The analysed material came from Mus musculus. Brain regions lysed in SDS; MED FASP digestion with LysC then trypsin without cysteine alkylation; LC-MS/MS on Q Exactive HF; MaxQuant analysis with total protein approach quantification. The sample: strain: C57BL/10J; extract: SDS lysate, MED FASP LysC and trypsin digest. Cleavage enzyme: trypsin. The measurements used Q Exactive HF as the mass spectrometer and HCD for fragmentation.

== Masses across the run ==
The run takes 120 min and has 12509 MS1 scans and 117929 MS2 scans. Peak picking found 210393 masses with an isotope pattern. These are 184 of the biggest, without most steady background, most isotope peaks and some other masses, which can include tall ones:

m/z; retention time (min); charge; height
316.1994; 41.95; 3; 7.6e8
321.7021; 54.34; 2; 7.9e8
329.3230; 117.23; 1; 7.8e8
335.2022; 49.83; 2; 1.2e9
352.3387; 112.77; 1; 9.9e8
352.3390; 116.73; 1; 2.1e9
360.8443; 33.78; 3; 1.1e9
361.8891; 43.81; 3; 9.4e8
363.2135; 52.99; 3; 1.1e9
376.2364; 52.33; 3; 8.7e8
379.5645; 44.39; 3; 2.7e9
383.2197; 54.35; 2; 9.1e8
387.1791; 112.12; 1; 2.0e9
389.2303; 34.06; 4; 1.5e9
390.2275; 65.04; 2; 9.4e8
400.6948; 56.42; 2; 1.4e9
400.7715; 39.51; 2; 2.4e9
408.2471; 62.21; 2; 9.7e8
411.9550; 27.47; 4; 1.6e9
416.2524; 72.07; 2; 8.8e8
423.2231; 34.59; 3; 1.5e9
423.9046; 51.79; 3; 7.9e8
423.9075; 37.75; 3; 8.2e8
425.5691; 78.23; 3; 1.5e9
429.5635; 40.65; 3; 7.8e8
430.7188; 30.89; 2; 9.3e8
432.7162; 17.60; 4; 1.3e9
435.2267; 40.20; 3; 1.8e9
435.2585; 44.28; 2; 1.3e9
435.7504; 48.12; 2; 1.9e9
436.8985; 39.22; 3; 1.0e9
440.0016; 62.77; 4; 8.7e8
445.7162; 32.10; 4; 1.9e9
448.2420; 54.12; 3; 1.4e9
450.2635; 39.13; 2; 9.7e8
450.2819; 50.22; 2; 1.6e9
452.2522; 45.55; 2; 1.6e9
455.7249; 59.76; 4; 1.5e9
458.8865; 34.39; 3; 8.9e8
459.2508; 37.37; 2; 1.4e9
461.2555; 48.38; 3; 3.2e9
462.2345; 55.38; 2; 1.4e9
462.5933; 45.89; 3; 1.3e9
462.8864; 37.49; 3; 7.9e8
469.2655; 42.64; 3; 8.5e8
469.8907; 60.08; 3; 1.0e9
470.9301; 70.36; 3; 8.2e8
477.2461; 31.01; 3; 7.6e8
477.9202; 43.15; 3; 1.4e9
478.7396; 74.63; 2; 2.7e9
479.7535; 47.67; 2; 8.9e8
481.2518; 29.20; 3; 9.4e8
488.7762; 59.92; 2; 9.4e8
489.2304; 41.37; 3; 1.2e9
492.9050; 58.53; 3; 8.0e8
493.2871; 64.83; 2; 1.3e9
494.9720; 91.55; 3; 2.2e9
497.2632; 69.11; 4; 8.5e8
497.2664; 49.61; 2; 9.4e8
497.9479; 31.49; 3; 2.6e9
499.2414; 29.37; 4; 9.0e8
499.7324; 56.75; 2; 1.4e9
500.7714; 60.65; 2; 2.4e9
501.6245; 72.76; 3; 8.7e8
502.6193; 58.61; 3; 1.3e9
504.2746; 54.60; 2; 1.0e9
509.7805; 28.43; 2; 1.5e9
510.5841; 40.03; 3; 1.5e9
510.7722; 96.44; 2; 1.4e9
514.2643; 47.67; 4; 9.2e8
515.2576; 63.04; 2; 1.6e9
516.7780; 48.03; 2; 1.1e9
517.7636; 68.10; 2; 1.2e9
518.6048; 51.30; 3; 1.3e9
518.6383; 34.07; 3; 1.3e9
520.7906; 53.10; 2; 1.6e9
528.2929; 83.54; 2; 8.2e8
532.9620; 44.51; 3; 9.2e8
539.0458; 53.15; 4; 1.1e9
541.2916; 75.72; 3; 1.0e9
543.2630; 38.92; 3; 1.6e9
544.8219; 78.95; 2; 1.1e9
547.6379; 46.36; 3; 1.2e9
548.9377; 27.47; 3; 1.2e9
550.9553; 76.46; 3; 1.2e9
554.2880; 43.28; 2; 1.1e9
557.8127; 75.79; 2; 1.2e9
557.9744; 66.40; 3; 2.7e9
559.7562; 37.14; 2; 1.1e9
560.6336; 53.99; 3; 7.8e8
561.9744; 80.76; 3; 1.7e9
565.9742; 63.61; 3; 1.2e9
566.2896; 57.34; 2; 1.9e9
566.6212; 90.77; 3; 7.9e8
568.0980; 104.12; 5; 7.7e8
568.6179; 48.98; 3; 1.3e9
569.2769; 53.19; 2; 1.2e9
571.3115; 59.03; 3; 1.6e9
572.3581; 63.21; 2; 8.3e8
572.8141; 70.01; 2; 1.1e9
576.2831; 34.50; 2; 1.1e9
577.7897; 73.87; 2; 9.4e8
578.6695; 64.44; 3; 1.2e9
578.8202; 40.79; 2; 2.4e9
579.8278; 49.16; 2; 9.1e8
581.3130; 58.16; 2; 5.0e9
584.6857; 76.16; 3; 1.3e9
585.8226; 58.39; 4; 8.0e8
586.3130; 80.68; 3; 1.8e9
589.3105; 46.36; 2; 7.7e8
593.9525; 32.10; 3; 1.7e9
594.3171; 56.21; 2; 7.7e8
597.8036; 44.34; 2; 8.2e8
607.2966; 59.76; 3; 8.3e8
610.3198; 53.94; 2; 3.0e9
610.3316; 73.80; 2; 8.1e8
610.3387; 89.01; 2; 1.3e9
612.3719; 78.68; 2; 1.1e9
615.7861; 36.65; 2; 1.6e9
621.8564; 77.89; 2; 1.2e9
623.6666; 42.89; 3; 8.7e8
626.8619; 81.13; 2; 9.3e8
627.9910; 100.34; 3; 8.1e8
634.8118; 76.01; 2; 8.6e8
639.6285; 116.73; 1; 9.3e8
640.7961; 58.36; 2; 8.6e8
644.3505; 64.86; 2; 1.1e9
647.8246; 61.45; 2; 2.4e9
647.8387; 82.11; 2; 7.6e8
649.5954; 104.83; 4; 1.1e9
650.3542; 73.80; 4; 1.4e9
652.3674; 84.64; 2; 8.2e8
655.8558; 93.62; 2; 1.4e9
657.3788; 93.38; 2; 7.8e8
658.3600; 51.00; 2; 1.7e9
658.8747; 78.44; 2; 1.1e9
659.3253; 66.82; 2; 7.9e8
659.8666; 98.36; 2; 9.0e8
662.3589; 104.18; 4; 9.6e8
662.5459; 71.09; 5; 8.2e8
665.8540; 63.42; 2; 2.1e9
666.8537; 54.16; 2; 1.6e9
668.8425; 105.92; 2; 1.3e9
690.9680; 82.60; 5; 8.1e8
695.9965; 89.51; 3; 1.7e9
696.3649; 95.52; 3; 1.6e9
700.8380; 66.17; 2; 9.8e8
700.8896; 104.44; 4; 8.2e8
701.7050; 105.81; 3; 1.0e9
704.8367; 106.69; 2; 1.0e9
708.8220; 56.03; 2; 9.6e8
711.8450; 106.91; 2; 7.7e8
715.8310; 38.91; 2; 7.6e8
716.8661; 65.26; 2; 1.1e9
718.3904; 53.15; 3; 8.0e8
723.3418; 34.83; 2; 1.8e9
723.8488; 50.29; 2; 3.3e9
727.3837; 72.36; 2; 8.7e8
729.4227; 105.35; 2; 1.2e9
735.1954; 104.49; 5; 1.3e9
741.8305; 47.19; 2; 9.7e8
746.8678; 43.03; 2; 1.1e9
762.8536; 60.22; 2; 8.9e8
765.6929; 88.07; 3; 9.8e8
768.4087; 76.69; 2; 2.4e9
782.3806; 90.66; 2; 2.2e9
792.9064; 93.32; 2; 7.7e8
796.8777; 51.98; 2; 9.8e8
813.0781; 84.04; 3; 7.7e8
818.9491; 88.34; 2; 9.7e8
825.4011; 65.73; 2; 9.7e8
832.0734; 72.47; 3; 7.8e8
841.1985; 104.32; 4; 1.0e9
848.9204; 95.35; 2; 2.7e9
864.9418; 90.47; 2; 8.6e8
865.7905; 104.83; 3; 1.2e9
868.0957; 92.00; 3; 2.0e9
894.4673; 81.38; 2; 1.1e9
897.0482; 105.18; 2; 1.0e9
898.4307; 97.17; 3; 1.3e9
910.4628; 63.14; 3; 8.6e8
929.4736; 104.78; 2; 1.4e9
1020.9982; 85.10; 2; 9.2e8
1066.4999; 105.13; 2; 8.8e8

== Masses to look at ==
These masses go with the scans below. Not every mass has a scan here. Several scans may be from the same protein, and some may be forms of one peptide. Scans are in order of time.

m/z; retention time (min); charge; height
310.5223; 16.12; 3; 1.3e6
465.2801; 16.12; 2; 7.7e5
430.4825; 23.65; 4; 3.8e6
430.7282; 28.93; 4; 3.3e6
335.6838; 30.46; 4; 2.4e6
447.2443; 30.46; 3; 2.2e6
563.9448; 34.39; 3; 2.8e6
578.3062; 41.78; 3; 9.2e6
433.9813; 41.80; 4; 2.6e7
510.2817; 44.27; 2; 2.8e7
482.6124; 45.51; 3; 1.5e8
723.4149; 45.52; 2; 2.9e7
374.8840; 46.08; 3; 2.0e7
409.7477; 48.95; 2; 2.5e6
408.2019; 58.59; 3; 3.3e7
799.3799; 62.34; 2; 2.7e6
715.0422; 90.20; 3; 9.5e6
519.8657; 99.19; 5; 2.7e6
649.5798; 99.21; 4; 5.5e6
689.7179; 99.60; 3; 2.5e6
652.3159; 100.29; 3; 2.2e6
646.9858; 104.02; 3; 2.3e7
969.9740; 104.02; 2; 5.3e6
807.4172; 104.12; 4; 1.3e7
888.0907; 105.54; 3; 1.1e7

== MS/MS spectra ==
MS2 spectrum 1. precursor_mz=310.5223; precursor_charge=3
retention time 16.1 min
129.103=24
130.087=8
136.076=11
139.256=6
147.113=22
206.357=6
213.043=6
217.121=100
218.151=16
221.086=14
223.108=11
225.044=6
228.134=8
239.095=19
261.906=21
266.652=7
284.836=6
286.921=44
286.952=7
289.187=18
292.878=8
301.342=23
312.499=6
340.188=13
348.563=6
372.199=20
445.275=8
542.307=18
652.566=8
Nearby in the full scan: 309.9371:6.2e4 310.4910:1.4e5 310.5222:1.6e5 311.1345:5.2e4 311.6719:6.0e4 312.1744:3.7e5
Fragment assignments:
147.113,y1 +K
218.151,y2 +A
289.187,y3 +A
445.275,y5 +GV
372.199,b3 +NRT
542.307,b5 +IG
129.103,y1-H2O
130.087,y1-NH3
228.134,internal-GVA
Candidate: NRTIGVAAK, 0.99

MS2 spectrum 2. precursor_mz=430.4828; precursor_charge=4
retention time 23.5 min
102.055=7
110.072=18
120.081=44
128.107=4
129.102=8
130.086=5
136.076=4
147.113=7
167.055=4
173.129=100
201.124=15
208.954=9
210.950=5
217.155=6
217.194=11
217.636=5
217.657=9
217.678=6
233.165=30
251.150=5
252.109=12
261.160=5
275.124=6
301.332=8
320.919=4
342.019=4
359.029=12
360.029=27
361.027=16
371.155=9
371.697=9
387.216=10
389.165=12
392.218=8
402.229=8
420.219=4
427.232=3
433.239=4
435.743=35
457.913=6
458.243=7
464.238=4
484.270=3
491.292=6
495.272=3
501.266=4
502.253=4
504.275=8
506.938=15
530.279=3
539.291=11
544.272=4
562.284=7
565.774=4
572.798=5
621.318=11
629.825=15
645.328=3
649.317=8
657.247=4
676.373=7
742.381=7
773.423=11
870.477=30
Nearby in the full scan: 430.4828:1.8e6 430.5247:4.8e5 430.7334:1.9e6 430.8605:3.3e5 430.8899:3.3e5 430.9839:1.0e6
Fragment assignments:
147.113,y1 +K
491.292,y4 +TSR
676.373,y6 +GQ
773.423,y7 +P
387.216,y7++
870.477,y8 +P
435.743,y8++
504.275,y9++ +H
572.798,y10++ +H
629.825,y11++ +N
420.219,y11+++
457.913,y12+++ +I
506.938,y13+++ +F
201.124,b2 +SL
129.102,y1-H2O
130.086,y1-NH3
427.232,y8-NH3++
495.272,y9-H2O++
621.318,y11-NH3++
173.129,a2
233.165,internal-LF-CO
252.109,internal-NH
261.160,internal-LF
275.124,internal-HH
389.165,internal-NHH
502.253,internal-INHH
110.072,imm H
120.081,imm F
Candidate: SLFINHHPPGQTSRK, 0.99

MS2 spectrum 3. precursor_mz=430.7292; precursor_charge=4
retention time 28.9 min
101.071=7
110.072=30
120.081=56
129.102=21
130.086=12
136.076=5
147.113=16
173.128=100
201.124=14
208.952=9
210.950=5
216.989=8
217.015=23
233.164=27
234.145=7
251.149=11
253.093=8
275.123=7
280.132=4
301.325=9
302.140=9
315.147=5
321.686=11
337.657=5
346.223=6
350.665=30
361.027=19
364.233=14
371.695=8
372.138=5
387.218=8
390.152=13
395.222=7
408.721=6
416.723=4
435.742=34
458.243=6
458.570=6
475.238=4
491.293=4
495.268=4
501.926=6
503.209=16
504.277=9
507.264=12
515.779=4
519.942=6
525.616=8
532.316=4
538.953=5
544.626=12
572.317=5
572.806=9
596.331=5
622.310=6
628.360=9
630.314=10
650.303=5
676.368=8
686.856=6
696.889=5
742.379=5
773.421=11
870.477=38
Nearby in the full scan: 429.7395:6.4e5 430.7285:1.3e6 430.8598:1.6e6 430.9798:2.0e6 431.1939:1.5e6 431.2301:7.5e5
Relative to scan 2, this peptide measures about 0.99 Da heavier. Recurring here: scan 2's y4, y6, y7, y7++, y8, y8++, y9++ and y10++. Shifted by that mass, divided by the ion's charge: that scan's y11++ to 630.314, y12+++ to 458.243, y13+++ to 507.264.
Fragment assignments:
147.113,y1 +K
491.293,y4 +TSR
676.368,y6 +GQ
773.421,y7 +P
387.218,y7++
870.477,y8 +P
435.742,y8++
504.277,y9++ +H
572.806,y10++ +H
630.314,y11++ +N(deam)
686.856,y12++ +I
458.243,y12+++
507.264,y13+++ +F
201.124,b2 +SL
129.102,y1-H2O
130.086,y1-NH3
495.268,y9-H2O++
173.128,a2
253.093,internal-N(deam)H
275.123,internal-HH
390.152,internal-N(deam)HH
101.071,imm Q
110.072,imm H
120.081,imm F
Candidate: SLFIN(deam)HHPPGQTSRK, 0.98

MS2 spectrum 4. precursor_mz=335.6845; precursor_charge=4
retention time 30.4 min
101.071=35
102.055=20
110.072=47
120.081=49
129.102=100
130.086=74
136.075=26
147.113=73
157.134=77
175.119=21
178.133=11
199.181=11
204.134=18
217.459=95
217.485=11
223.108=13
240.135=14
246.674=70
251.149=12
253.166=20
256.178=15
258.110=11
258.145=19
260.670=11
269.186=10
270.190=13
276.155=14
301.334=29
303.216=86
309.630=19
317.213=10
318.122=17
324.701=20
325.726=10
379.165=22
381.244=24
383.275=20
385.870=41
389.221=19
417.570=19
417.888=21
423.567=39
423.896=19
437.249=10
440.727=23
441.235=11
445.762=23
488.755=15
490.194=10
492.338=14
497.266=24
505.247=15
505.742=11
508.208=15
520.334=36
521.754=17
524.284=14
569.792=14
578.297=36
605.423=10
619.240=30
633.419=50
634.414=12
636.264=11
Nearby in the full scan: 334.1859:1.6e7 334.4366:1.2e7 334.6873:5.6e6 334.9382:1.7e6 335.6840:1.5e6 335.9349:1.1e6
Fragment assignments:
147.113,y1 +K
276.155,y2 +E
379.165,y3 +C
508.208,y4 +E
636.264,y5 +Q
521.754,y8++ +RLH
578.297,y9++ +L
385.870,y9+++
423.567,y10+++ +L
129.102,y1-H2O
130.086,y1-NH3
258.145,y2-H2O
490.194,y4-H2O
619.240,y5-NH3
309.630,y5-H2O++
569.792,y9-NH3++
157.134,a2
383.275,internal-LLR
520.334,internal-LRLH
101.071,imm Q
102.055,imm E
110.072,imm H
Candidate: ALLRLHQECEK, 0.99

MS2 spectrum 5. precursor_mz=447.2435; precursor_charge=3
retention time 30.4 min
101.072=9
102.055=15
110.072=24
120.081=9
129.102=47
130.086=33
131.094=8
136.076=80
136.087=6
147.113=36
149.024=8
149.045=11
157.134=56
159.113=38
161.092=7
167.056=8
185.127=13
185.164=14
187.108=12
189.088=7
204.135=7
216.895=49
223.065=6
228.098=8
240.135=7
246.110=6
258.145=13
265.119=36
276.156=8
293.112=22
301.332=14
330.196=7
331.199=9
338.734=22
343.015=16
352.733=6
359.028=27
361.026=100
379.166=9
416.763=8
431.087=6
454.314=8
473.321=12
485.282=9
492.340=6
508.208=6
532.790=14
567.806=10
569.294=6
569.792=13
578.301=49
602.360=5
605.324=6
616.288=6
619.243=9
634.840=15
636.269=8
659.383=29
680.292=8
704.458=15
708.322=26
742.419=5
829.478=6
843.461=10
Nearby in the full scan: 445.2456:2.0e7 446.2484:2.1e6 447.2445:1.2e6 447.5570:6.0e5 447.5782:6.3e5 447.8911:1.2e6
Same neutral mass as scan 4, at another charge and at about the same time. The peaks in common include scan 4's y1, y2, y3, y4, y5 and y9++.
Fragment assignments:
147.113,y1 +K
276.156,y2 +E
379.166,y3 +C
508.208,y4 +E
636.269,y5 +Q
578.301,y9++
634.840,y10++ +L
185.127,b2 +AL
454.314,b4 +LR
704.458,b6 +LH
352.733,b6++
416.763,b7++ +Q
532.790,b9++ +EC
129.102,y1-H2O
130.086,y1-NH3
258.145,y2-H2O
619.243,y5-NH3
569.294,y9-H2O++
569.792,y9-NH3++
157.134,a2
101.072,imm Q
102.055,imm E
110.072,imm H
Candidate: ALLRLHQECEK, 0.99

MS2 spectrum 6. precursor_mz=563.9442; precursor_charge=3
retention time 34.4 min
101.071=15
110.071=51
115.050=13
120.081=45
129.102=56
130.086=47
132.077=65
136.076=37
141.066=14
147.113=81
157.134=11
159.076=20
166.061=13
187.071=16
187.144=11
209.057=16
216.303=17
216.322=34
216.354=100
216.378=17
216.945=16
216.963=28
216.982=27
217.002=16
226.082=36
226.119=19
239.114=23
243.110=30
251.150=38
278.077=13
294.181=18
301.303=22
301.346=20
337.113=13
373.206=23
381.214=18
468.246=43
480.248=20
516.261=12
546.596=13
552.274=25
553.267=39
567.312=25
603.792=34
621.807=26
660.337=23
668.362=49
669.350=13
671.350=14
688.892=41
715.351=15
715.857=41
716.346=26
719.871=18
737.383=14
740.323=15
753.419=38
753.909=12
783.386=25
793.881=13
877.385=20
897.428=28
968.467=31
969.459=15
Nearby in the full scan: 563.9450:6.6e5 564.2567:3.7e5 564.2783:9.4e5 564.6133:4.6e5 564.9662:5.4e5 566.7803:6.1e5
Fragment assignments:
147.113,y1 +K
294.181,y2 +F
381.214,y3 +S
468.246,y4 +S
567.312,y5 +V
668.362,y6 +T
783.386,y7 +N(deam)
897.428,y8 +N
968.467,y9 +A
553.267,y10++ +H
603.792,y11++ +T
660.337,y12++ +I
243.110,b2 +NQ
129.102,y1-H2O
130.086,y1-NH3
715.351,y13-H2O++
226.082,b2-NH3
101.071,imm Q
110.071,imm H
120.081,imm F
Candidate: NQQITHANN(deam)TVSSFK, 0.95

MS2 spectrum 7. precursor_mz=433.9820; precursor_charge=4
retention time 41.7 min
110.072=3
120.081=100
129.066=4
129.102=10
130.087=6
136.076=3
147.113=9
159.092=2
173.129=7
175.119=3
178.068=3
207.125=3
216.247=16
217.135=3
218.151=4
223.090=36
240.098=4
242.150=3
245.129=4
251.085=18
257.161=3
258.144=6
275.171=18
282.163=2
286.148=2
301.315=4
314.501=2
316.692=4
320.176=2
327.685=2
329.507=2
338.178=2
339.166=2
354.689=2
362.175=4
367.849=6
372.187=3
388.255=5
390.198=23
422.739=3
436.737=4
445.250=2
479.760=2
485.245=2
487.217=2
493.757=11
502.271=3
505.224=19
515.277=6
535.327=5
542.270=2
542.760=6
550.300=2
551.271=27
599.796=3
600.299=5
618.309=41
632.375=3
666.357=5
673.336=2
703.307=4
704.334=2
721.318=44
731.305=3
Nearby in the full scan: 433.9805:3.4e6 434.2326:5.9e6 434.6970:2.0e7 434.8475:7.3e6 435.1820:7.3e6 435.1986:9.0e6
Fragment assignments:
147.113,y1 +K
275.171,y2 +Q
388.255,y3 +I
535.327,y4 +F
632.375,y5 +P
316.692,y5++
327.685,b5++
436.737,b7++ +AF
493.757,b8++ +N
329.507,b8+++
551.271,b9++ +D
367.849,b9+++
599.796,b10++ +P
673.336,b11++ +F
129.102,y1-H2O
130.087,y1-NH3
257.161,y2-H2O
258.144,y2-NH3
354.689,b6-NH3++
485.245,b8-NH3++
542.270,b9-H2O++
542.760,b9-NH3++
217.135,internal-PF-CO
242.150,internal-IQ
245.129,internal-PF
110.072,imm H
120.081,imm F
Candidate: RFHGRAFNDPFIQK, 0.99

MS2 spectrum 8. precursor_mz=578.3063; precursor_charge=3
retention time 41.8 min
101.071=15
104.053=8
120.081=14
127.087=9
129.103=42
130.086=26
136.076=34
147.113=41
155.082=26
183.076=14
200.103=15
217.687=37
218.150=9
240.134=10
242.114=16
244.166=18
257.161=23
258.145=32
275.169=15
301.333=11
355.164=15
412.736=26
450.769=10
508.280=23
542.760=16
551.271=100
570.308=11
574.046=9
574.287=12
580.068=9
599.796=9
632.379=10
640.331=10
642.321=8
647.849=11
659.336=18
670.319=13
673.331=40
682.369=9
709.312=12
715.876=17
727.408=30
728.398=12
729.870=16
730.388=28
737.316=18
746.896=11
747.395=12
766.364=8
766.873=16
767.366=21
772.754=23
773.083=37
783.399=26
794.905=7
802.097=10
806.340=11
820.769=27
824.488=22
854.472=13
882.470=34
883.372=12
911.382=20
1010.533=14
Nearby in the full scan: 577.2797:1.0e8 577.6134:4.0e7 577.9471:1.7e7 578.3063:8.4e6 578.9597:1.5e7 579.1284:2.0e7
Same neutral mass as scan 7, at another charge and at about the same time. The peaks in common include scan 7's b9++, b10++, b11++, y1, y2 and y5.
Fragment assignments:
147.113,y1 +K
275.169,y2 +Q
632.379,y5 +PFI
747.395,y6 +D
551.271,b9++
599.796,b10++ +P
673.331,b11++ +F
729.870,b12++ +I
129.103,y1-H2O
130.086,y1-NH3
257.161,y2-H2O
258.145,y2-NH3
730.388,y6-NH3
542.760,b9-NH3++
101.071,imm Q
120.081,imm F
Candidate: RFHGRAFNDPFIQK, 0.90

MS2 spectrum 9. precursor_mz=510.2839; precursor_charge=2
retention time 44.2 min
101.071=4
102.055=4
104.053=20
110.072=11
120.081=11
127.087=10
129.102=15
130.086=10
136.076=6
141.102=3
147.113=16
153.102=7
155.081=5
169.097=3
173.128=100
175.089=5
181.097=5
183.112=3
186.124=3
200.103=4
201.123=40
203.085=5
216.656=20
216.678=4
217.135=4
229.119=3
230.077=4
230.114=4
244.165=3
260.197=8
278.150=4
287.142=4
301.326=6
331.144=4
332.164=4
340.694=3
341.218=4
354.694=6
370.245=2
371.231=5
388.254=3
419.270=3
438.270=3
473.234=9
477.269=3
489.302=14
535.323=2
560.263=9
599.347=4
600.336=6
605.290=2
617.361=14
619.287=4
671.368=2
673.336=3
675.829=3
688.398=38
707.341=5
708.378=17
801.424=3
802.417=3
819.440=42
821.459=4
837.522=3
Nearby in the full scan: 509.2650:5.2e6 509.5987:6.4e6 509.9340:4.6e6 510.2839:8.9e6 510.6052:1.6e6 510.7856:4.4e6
Fragment assignments:
147.113,y1 +K
260.197,y2 +L
388.254,y3 +Q
489.302,y4 +T
617.361,y5 +Q
688.398,y6 +A
819.440,y7 +M
201.123,b2 +SL
332.164,b3 +M
129.102,y1-H2O
130.086,y1-NH3
370.245,y3-H2O
371.231,y3-NH3
599.347,y5-H2O
600.336,y5-NH3
671.368,y6-NH3
801.424,y7-H2O
802.417,y7-NH3
183.112,b2-H2O
173.128,a2
175.089,internal-MA-CO
200.103,internal-AQ
203.085,internal-MA
230.114,internal-QT
331.144,internal-MAQ
101.071,imm Q
104.053,imm M
Candidate: SLMAQTQLK, 0.90

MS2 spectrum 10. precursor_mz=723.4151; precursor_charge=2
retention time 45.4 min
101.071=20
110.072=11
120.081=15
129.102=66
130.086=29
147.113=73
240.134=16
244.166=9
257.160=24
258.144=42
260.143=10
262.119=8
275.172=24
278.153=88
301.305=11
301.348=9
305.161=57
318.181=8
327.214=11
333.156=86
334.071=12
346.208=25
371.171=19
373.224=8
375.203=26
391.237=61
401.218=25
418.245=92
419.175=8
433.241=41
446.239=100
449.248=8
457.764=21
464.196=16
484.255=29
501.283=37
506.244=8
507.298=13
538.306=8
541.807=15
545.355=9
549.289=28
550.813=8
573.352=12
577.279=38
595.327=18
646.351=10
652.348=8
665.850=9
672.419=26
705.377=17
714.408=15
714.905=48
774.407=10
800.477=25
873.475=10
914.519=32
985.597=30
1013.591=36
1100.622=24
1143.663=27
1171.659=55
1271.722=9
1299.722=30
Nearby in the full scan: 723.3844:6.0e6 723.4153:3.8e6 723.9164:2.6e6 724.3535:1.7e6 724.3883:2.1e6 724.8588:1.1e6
Fragment assignments:
147.113,y1 +K
275.172,y2 +Q
346.208,y3 +A
433.241,y4 +S
646.351,y6 +NV
774.407,y7 +Q
873.475,y8 +V
327.214,b3 +IGR
573.352,b5 +FV
672.419,b6 +V
800.477,b7 +Q
914.519,b8 +N
457.764,b8++
1013.591,b9 +V
507.298,b9++
1100.622,b10 +S
550.813,b10++
1171.659,b11 +A
1299.722,b12 +Q
129.102,y1-H2O
130.086,y1-NH3
257.160,y2-H2O
258.144,y2-NH3
449.248,b8-NH3++
541.807,b10-H2O++
545.355,a5
985.597,a9
1143.663,a11
1271.722,a12
714.408,precursor-H2O++
714.905,precursor-NH3++
101.071,imm Q
120.081,imm F
Candidate: IGRFVVQNVSAQK, 0.99

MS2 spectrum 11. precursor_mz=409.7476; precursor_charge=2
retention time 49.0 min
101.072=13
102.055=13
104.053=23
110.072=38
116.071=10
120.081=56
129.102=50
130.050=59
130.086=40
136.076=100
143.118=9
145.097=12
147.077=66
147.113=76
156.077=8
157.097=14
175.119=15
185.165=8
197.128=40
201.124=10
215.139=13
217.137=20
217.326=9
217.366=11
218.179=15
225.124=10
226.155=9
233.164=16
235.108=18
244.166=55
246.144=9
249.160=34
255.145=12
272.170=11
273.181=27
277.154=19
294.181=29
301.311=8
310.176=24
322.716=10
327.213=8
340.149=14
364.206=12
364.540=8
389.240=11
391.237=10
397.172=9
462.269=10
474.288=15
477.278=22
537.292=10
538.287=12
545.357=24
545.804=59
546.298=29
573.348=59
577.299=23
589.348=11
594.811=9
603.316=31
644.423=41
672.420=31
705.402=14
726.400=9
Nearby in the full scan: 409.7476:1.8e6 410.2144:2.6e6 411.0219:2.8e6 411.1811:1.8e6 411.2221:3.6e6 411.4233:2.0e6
Against scan 10, the neutral mass is about 627.34 Da lighter. Recurring here: scan 10's b3, b5 and b6. Moved by the same mass: that scan's y7 to 147.077 (y1 here), y8 to 246.144 (y2 here).
Fragment assignments:
147.077,y1 +Q
246.144,y2 +V
705.402,y6
327.213,b3 +IGR
474.288,b4 +F
573.348,b5 +V
672.420,b6 +V
130.050,y1-NH3
143.118,a2
545.357,a5
644.423,a6
101.072,imm Q
120.081,imm F
Candidate: IGRFVVQ, 0.95

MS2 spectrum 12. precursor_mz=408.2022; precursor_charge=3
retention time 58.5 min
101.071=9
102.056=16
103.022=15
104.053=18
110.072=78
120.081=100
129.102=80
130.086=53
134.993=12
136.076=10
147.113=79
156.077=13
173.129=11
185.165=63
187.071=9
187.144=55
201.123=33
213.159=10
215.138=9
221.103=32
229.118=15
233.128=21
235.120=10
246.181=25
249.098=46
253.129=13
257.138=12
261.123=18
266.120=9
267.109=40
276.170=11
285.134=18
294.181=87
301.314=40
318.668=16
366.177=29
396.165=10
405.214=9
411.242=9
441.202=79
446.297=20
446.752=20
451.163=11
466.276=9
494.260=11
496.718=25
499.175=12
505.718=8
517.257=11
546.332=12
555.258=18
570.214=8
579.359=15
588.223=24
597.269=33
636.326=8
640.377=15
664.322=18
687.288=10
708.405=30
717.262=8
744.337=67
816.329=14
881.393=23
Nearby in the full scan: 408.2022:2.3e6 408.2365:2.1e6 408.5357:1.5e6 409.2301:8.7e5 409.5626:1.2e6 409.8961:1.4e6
Fragment assignments:
147.113,y1 +K
294.181,y2 +F
494.260,y4 +AE
597.269,y5 +C
744.337,y6 +F
881.393,y7 +H
441.202,y7++
505.718,y8++ +E
555.258,y9++ +V
213.159,b2 +LV
129.102,y1-H2O
130.086,y1-NH3
276.170,y2-H2O
405.214,y3-H2O
496.718,y8-H2O++
185.165,a2
201.123,internal-VE-CO
229.118,internal-VE
249.098,internal-EH-H2O
257.138,internal-HF-CO
267.109,internal-EH
285.134,internal-HF
366.177,internal-VEH
451.163,internal-FCAE
102.056,imm E
110.072,imm H
120.081,imm F
Candidate: LVEHFCAEFK, 0.99

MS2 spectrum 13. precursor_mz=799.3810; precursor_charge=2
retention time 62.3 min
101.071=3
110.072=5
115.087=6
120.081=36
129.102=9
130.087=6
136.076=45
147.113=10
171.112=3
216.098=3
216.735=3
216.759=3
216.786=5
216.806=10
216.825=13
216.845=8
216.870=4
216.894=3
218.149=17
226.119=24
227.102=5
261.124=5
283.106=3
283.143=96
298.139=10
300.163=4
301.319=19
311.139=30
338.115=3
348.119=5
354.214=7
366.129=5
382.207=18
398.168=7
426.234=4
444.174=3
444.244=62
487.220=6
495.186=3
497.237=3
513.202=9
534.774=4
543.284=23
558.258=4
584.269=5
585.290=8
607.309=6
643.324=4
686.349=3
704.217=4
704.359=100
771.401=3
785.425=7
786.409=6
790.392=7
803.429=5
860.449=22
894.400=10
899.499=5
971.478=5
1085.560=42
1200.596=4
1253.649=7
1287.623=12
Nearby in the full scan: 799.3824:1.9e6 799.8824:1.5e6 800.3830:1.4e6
Fragment assignments:
147.113,y1 +K
218.149,y2 +A
444.244,y4 +PE
607.309,y5 +Y
704.359,y6 +P
803.429,y7 +V
860.449,y8 +G
1085.560,y10 +PQ
543.284,y10++
1200.596,y11 +D
1287.623,y12 +S
311.139,b2 +FY
398.168,b3 +S
513.202,b4 +D
894.400,b8
129.102,y1-H2O
130.087,y1-NH3
426.234,y4-H2O
686.349,y6-H2O
785.425,y7-H2O
786.409,y7-NH3
971.478,y9-NH3
534.774,y10-NH3++
495.186,b4-H2O
283.143,a2
226.119,internal-PQ
227.102,internal-PE
261.124,internal-PY
298.139,internal-PEA
348.119,internal-YSD-H2O
366.129,internal-YSD
382.207,internal-PQGV
487.220,internal-PYPE
558.258,internal-PYPEA
101.071,imm Q
120.081,imm F
136.076,imm Y
Candidate: FYSDPQGVPYPEAK, 0.99

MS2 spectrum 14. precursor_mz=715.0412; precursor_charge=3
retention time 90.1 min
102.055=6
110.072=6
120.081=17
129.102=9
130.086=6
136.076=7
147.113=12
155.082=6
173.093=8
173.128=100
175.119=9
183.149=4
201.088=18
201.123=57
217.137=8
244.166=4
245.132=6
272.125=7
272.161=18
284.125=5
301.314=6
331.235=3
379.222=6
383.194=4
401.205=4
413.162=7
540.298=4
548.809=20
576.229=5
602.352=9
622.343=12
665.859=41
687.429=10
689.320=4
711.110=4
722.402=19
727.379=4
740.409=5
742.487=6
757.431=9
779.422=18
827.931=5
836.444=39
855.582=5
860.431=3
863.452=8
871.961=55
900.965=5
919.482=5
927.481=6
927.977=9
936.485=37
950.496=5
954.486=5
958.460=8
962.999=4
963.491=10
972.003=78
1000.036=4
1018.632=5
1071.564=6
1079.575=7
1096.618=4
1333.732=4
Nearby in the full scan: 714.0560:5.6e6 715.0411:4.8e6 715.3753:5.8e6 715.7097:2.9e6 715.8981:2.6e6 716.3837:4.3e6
Fragment assignments:
175.119,y1 +R
757.431,y6
379.222,y6++
1096.618,y9 +PLE
548.809,y9++
622.343,y10++ +F
665.859,y11++ +S
722.402,y12++ +L
779.422,y13++ +N
836.444,y14++ +N
871.961,y15++ +A
936.485,y16++ +E
972.003,y17++ +A
201.123,b2 +SL
272.161,b3 +A
401.205,b4 +E
740.409,y6-NH3
1079.575,y9-NH3
540.298,y9-NH3++
827.931,y14-NH3++
863.452,y15-NH3++
927.481,y16-H2O++
927.977,y16-NH3++
962.999,y17-H2O++
963.491,y17-NH3++
383.194,b4-H2O
173.128,a2
244.166,a3
173.093,internal-AE-CO
201.088,internal-AE
272.125,internal-AEA
102.055,imm E
120.081,imm F
Candidate: SLAEANNLSFPLEPLSRER, 0.99

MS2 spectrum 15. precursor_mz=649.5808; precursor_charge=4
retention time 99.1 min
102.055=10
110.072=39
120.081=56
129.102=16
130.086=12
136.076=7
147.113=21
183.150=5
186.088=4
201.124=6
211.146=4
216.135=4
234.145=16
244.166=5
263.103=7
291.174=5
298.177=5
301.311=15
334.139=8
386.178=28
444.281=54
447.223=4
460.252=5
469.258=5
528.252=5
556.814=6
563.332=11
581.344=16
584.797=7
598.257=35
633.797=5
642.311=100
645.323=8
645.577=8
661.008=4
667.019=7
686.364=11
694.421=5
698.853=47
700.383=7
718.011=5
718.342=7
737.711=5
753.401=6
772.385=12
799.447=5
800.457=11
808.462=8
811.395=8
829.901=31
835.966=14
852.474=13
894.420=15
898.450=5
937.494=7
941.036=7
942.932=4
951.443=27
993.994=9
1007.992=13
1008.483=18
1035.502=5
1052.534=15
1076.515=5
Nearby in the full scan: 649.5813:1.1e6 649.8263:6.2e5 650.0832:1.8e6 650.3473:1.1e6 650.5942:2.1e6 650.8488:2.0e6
Fragment assignments:
147.113,y1 +K
234.145,y2 +S
444.281,y4 +PL
581.344,y5 +H
291.174,y5++
694.421,y6 +L
808.462,y7 +N
469.258,y8++ +E
1052.534,y9 +D
386.178,b3 +NRD
598.257,b5 +PD
528.252,b9++
584.797,b10++ +L
642.311,b11++ +D
698.853,b12++ +I
772.385,b13++ +F
829.901,b14++ +D
894.420,b15++ +E
951.443,b16++ +N
1007.992,b17++ +L
1076.515,b18++ +H
718.011,b18+++
129.102,y1-H2O
130.086,y1-NH3
216.135,y2-H2O
563.332,y5-H2O
460.252,y8-H2O++
1035.502,y9-NH3
633.797,b11-NH3++
942.932,b16-NH3++
645.323,precursor-NH3++++
183.150,internal-PL-CO
201.124,internal-LS
211.146,internal-PL
263.103,internal-FD
298.177,internal-PLS
102.055,imm E
110.072,imm H
120.081,imm F
645.577,precursor-NH3++++ isotope
718.342,b18+++ isotope
Candidate: NRDPDGRMLLDIFDENLHPLSK, 0.99

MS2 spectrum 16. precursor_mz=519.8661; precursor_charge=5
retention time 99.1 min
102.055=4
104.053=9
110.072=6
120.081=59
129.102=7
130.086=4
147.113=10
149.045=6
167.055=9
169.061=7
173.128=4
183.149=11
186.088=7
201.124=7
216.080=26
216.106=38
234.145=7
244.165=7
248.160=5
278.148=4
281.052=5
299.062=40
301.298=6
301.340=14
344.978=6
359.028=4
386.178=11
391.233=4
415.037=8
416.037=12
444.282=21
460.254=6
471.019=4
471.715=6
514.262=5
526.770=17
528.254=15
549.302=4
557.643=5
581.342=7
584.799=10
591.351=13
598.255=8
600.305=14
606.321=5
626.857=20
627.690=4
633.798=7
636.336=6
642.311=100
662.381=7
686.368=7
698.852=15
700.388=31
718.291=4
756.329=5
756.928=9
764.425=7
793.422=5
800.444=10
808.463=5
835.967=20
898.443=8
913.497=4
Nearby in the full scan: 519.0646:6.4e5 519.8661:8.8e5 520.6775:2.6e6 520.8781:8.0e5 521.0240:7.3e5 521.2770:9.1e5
The same neutral mass as scan 15, at another charge and at about the same time. Shared peaks include that scan's b10++, b11++, b12++, y1, y2, y4, y5 and y7.
Fragment assignments:
147.113,y1 +K
234.145,y2 +S
444.282,y4 +PL
581.342,y5 +H
808.463,y7 +NL
526.770,y9++ +DE
600.305,y10++ +F
514.262,y13+++ +LDI
386.178,b3 +NRD
598.255,b5 +PD
471.715,b8++ +GRM
528.254,b9++ +L
584.799,b10++ +L
642.311,b11++ +D
698.852,b12++ +I
129.102,y1-H2O
130.086,y1-NH3
460.254,y8-H2O++
633.798,b11-NH3++
173.128,internal-LS-CO
201.124,internal-LS
102.055,imm E
104.053,imm M
110.072,imm H
120.081,imm F
Candidate: NRDPDGRMLLDIFDENLHPLSK, 0.99
Apparently also in the isolation window: IHLAVTEMASLFPK, charge 3, m/z 519.62; its peaks: y2 244.165, y3 391.233, y5 591.351, b7 764.425, y7 793.422

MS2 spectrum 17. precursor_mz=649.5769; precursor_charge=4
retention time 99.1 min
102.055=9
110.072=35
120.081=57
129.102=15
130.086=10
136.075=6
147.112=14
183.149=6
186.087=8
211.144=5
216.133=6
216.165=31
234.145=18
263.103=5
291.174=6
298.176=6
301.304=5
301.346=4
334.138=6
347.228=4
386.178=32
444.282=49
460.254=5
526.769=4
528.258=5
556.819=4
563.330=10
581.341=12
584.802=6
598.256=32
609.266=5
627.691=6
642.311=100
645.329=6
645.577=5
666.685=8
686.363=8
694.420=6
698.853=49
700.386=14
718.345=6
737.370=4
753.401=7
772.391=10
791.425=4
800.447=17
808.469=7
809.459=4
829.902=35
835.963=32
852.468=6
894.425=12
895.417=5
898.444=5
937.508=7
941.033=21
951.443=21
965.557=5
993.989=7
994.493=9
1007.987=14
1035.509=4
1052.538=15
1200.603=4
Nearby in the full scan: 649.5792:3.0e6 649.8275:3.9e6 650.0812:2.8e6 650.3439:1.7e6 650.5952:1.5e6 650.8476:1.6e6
Same precursor as scan 15 and at about the same time. The peaks in common include that scan's y1, y2, y4, y5, y5++, y6, y7 and y9.
Fragment assignments:
147.112,y1 +K
234.145,y2 +S
347.228,y3 +L
444.282,y4 +P
581.341,y5 +H
291.174,y5++
694.420,y6 +L
808.469,y7 +N
937.508,y8 +E
1052.538,y9 +D
526.769,y9++
666.685,y17+++
737.370,y19+++ +PD
386.178,b3 +NRD
598.256,b5 +PD
528.258,b9++
584.802,b10++ +L
642.311,b11++ +D
698.853,b12++ +I
772.391,b13++ +F
829.902,b14++ +D
894.425,b15++ +E
951.443,b16++ +N
1007.987,b17++ +L
129.102,y1-H2O
130.086,y1-NH3
216.133,y2-H2O
563.330,y5-H2O
460.254,y8-H2O++
1035.509,y9-NH3
645.329,precursor-NH3++++
183.149,internal-PL-CO
211.144,internal-PL
263.103,internal-FD
298.176,internal-PLS
102.055,imm E
110.072,imm H
120.081,imm F
645.577,precursor-NH3++++ isotope
Candidate: NRDPDGRMLLDIFDENLHPLSK, 0.99

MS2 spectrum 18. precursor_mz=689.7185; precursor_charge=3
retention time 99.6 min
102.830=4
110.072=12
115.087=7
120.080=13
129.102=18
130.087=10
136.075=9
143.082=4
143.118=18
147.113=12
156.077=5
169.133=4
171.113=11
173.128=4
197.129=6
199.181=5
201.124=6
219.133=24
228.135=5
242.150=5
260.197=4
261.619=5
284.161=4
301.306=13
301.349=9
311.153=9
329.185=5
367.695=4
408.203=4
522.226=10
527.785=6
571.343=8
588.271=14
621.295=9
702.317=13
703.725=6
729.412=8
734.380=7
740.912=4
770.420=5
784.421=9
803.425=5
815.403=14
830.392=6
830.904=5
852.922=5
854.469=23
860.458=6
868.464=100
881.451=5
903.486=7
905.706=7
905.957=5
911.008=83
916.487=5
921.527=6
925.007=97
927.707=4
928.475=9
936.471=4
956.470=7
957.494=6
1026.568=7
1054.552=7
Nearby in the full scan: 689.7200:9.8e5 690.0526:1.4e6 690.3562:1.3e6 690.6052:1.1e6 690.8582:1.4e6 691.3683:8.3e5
Fragment assignments:
219.133,y2 +IS
1026.568,y9
588.271,b6
702.317,b7 +N
815.403,b8 +L
408.203,b8++
928.475,b9 +I
740.912,b13++
784.421,b14++ +S
868.464,b16++ +PA
925.007,b17++ +I
201.124,y2-H2O
903.486,y17-H2O++
916.487,b17-NH3++
228.135,internal-NL
Candidate: RSASADNLILPRWSPAIIS, 0.99

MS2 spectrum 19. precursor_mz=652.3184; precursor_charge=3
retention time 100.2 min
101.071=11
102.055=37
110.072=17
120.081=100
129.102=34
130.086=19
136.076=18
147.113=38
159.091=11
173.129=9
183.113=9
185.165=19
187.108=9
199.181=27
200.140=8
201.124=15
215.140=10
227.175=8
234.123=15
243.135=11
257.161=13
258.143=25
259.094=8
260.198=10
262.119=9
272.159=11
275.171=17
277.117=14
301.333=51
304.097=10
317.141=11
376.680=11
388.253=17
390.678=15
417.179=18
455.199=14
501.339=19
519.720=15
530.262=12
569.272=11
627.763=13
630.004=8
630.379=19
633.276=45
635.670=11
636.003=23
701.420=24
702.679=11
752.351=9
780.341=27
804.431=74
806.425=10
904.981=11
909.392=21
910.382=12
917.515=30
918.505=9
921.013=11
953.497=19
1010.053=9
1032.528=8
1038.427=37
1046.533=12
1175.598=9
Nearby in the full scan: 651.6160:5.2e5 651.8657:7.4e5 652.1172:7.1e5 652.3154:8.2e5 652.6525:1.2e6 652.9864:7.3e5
Fragment assignments:
147.113,y1 +K
275.171,y2 +Q
388.253,y3 +L
501.339,y4 +L
630.379,y5 +E
701.420,y6 +A
804.431,y7 +C
917.515,y8 +L
1175.598,y10 +EE
633.276,b5
317.141,b5++
780.341,b6 +F
390.678,b6++
909.392,b7 +E
455.199,b7++
1038.427,b8 +E
519.720,b8++
627.763,b10++ +LC
129.102,y1-H2O
130.086,y1-NH3
257.161,y2-H2O
258.143,y2-NH3
752.351,a6
199.181,internal-LL-CO
215.140,internal-EL-CO
227.175,internal-LL
243.135,internal-EL
259.094,internal-EE
277.117,internal-FE
304.097,internal-CAE
417.179,internal-ELCA
101.071,imm Q
102.055,imm E
120.081,imm F
Candidate: M(ox)NRSQFEELCAELLQK, 0.99

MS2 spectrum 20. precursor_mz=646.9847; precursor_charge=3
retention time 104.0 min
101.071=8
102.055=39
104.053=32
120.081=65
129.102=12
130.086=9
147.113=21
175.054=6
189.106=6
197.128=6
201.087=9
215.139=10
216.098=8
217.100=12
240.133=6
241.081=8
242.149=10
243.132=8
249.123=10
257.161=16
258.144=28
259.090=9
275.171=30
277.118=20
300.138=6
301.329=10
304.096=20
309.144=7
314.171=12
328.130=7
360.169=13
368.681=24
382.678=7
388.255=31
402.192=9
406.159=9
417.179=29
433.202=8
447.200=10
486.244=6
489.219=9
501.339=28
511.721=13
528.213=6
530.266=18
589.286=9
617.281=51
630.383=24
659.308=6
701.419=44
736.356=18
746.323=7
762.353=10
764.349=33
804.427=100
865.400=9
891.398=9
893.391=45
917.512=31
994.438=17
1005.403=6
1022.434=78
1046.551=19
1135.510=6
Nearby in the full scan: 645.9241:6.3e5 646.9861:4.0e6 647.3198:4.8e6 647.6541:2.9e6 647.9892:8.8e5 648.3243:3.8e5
Relative to scan 19, this peptide measures about 16.00 Da lighter. Shared peaks include scan 19's y1, y2, y3, y4, y5, y6, y7 and y8. Moved by the same mass, divided by the ion's charge: that scan's b5 to 617.281, b5++ to 309.144, b6 to 764.349, b6++ to 382.678, b7 to 893.391.
Fragment assignments:
147.113,y1 +K
275.171,y2 +Q
388.255,y3 +L
501.339,y4 +L
630.383,y5 +E
701.419,y6 +A
804.427,y7 +C
917.512,y8 +L
1046.551,y9 +E
402.192,b3 +MNR
489.219,b4 +S
617.281,b5 +Q
309.144,b5++
764.349,b6 +F
382.678,b6++
893.391,b7 +E
447.200,b7++
1022.434,b8 +E
511.721,b8++
1135.510,b9 +L
129.102,y1-H2O
130.086,y1-NH3
257.161,y2-H2O
258.144,y2-NH3
300.138,b5-H2O++
1005.403,b8-NH3
589.286,a5
736.356,a6
865.400,a7
994.438,a8
175.054,internal-CA
189.106,internal-LC-CO
201.087,internal-AE
215.139,internal-EL-CO
216.098,internal-SQ
217.100,internal-LC
241.081,internal-EE-H2O
242.149,internal-LQ
243.132,internal-EL
249.123,internal-FE-CO
259.090,internal-EE
277.118,internal-FE
304.096,internal-CAE
314.171,internal-AEL
406.159,internal-FEE
417.179,internal-ELCA
486.244,internal-NRSQ
101.071,imm Q
102.055,imm E
104.053,imm M
120.081,imm F
Candidate: MNRSQFEELCAELLQK, 0.99

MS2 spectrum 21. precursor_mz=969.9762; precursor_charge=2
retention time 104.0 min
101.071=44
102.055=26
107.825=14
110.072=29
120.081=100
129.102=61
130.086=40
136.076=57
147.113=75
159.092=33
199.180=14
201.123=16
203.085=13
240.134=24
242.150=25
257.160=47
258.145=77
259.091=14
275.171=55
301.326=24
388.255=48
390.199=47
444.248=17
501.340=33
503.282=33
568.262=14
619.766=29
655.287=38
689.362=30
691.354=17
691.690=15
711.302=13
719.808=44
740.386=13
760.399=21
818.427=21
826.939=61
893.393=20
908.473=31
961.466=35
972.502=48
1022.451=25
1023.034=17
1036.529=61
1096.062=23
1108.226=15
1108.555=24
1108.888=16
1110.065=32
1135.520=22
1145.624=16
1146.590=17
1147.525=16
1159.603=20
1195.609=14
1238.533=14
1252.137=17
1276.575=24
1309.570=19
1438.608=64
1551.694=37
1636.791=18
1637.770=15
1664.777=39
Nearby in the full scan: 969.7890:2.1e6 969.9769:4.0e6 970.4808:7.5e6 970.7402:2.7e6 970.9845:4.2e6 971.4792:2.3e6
The same neutral mass as scan 20, in a different charge state and at about the same time. Recurring here: scan 20's b7, b9, y1, y2, y3 and y4.
Fragment assignments:
147.113,y1 +K
275.171,y2 +Q
388.255,y3 +L
501.340,y4 +L
893.393,b7
1135.520,b9 +EL
568.262,b9++
1238.533,b10 +C
619.766,b10++
1309.570,b11 +A
655.287,b11++
1438.608,b12 +E
719.808,b12++
1551.694,b13 +L
1664.777,b14 +L
129.102,y1-H2O
130.086,y1-NH3
257.160,y2-H2O
258.145,y2-NH3
711.302,b12-NH3++
1636.791,a14
961.466,precursor-NH3++
242.150,internal-LQ
259.091,internal-EE
101.071,imm Q
102.055,imm E
120.081,imm F
Candidate: MNRSQFEELCAELLQK, 0.99

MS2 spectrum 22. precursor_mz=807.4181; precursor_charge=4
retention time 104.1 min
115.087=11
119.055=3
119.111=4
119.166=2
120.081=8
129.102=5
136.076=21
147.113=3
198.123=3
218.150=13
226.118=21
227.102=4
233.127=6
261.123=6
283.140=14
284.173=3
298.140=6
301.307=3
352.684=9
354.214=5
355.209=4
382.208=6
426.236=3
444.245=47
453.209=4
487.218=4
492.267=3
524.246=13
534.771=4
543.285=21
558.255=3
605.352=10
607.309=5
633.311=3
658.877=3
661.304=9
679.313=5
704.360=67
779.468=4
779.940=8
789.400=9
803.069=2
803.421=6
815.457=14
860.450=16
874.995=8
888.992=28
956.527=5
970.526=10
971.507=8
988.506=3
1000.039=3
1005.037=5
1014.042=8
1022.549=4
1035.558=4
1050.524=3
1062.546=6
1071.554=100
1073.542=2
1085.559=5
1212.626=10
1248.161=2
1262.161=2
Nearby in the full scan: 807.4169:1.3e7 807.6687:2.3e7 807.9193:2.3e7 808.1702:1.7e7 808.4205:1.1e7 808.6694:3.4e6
Against scan 13, the neutral mass is about 1628.90 Da heavier. The peaks in common include that scan's y2, y4, y5, y6, y7, y8, y10 and y10++.
Fragment assignments:
147.113,y1 +K
218.150,y2 +A
444.245,y4 +PE
607.309,y5 +Y
704.360,y6 +P
352.684,y6++
803.421,y7 +V
860.450,y8 +G
988.506,y9 +Q
1085.559,y10 +P
543.285,y10++
658.877,b11++
779.940,b13++ +LE
815.457,b14++ +A
888.992,b15++ +F
970.526,b16++ +Y
1014.042,b17++ +S
1071.554,b18++ +D
1212.626,b21++ +PQG
1262.161,b22++ +V
129.102,y1-H2O
426.236,y4-H2O
534.771,y10-NH3++
1005.037,b17-H2O++
1062.546,b18-H2O++
198.123,internal-PQ-CO
226.118,internal-PQ
227.102,internal-PE
233.127,internal-PY-CO
261.123,internal-PY
283.140,internal-PQG
298.140,internal-PEA
382.208,internal-PQGV
487.218,internal-PYPE
558.255,internal-PYPEA
120.081,imm F
136.076,imm Y
Candidate: VLTFLRRGPFELEAFYSDPQGVPYPEAK, 0.99

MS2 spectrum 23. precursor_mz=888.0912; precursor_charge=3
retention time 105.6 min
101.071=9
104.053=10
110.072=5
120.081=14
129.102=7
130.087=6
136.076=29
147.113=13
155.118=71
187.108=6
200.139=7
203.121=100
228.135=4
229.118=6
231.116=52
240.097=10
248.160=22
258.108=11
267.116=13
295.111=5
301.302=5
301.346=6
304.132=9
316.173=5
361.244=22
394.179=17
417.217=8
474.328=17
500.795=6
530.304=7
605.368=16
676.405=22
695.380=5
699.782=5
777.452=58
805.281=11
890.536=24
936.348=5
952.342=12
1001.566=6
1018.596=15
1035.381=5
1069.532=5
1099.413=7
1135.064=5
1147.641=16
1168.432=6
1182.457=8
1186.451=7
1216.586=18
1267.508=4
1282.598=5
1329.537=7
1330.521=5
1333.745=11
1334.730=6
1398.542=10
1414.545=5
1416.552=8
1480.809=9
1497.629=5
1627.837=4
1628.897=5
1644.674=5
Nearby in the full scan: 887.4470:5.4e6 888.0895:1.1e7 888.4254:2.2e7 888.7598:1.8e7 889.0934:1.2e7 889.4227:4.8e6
Fragment assignments:
147.113,y1 +K
248.160,y2 +T
361.244,y3 +L
474.328,y4 +L
605.368,y5 +M
676.405,y6 +A
777.452,y7 +T
890.536,y8 +I
1018.596,y9 +Q
1147.641,y10 +E
1333.745,y12 +SV
1480.809,y13 +F
1069.532,y18++
1216.586,y20++ +YM
231.116,b2 +VM
394.179,b3 +Y
1035.381,b8
1182.457,b9 +F
1329.537,b10 +F
1416.552,b11 +S
1644.674,b13 +VE
129.102,y1-H2O
130.087,y1-NH3
1001.566,y9-NH3
500.795,y9-H2O++
1398.542,b11-H2O
699.782,b11-H2O++
1497.629,b12-H2O
203.121,a2
187.108,internal-SV
229.118,internal-VE
240.097,internal-EQ-H2O
258.108,internal-EQ
267.116,internal-MY-CO
295.111,internal-MY
304.132,internal-TAM
417.217,internal-ITAM
101.071,imm Q
104.053,imm M
110.072,imm H
120.081,imm F
136.076,imm Y
Candidate: VMYMDEEHFFSVEQITAMLLTK, 0.99

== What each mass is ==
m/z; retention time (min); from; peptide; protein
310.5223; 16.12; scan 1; NRTIGVAAK; Hsph1
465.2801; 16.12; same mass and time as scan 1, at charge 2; NRTIGVAAK; Hsph1
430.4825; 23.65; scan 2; SLFINHHPPGQTSRK; Ccny
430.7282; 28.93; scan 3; SLFIN(deam)HHPPGQTSRK; Ccny
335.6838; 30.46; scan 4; ALLRLHQECEK; Hsph1
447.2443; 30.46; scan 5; ALLRLHQECEK; Hsph1
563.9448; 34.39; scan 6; NQQITHANN(deam)TVSSFK; Hsph1
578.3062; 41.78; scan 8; RFHGRAFNDPFIQK; Hsph1
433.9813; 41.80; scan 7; RFHGRAFNDPFIQK; Hsph1
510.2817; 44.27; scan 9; SLMAQTQLK; Hsph1
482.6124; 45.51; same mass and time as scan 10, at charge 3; IGRFVVQNVSAQK; Hsph1
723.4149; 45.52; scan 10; IGRFVVQNVSAQK; Hsph1
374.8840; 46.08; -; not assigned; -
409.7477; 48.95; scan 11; IGRFVVQ; Hsph1
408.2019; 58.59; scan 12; LVEHFCAEFK; Hsph1
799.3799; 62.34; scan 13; FYSDPQGVPYPEAK; Hsph1
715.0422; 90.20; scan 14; SLAEANNLSFPLEPLSRER; Ccny
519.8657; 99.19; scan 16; NRDPDGRMLLDIFDENLHPLSK; Ccny
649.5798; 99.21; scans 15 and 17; NRDPDGRMLLDIFDENLHPLSK; Ccny
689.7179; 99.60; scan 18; RSASADNLILPRWSPAIIS; Ccny
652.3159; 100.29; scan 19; M(ox)NRSQFEELCAELLQK; Hsph1
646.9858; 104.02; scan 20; MNRSQFEELCAELLQK; Hsph1
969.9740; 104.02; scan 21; MNRSQFEELCAELLQK; Hsph1
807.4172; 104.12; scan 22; VLTFLRRGPFELEAFYSDPQGVPYPEAK; Hsph1
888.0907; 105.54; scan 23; VMYMDEEHFFSVEQITAMLLTK; Hsph1

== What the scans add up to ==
- Scans 1, 4, 5, 6, 7, 8, 9, 10, 11, 12, 13, 19, 20, 21, 22 and 23: 12 peptides of Heat shock protein 105 kDa (Hsph1, Q61699). These scans cover residues 45-82, 103-124, 240-249, 262-272, 301-316, 323-331 and 431-471 of its 858 residues.
- Scans 2, 3, 14, 15, 16, 17 and 18: 4 peptides of Cyclin-Y (Ccny, Q8BGU5). These scans cover residues 83-97, 133-154, 280-298 and 323-341 of its 341 residues.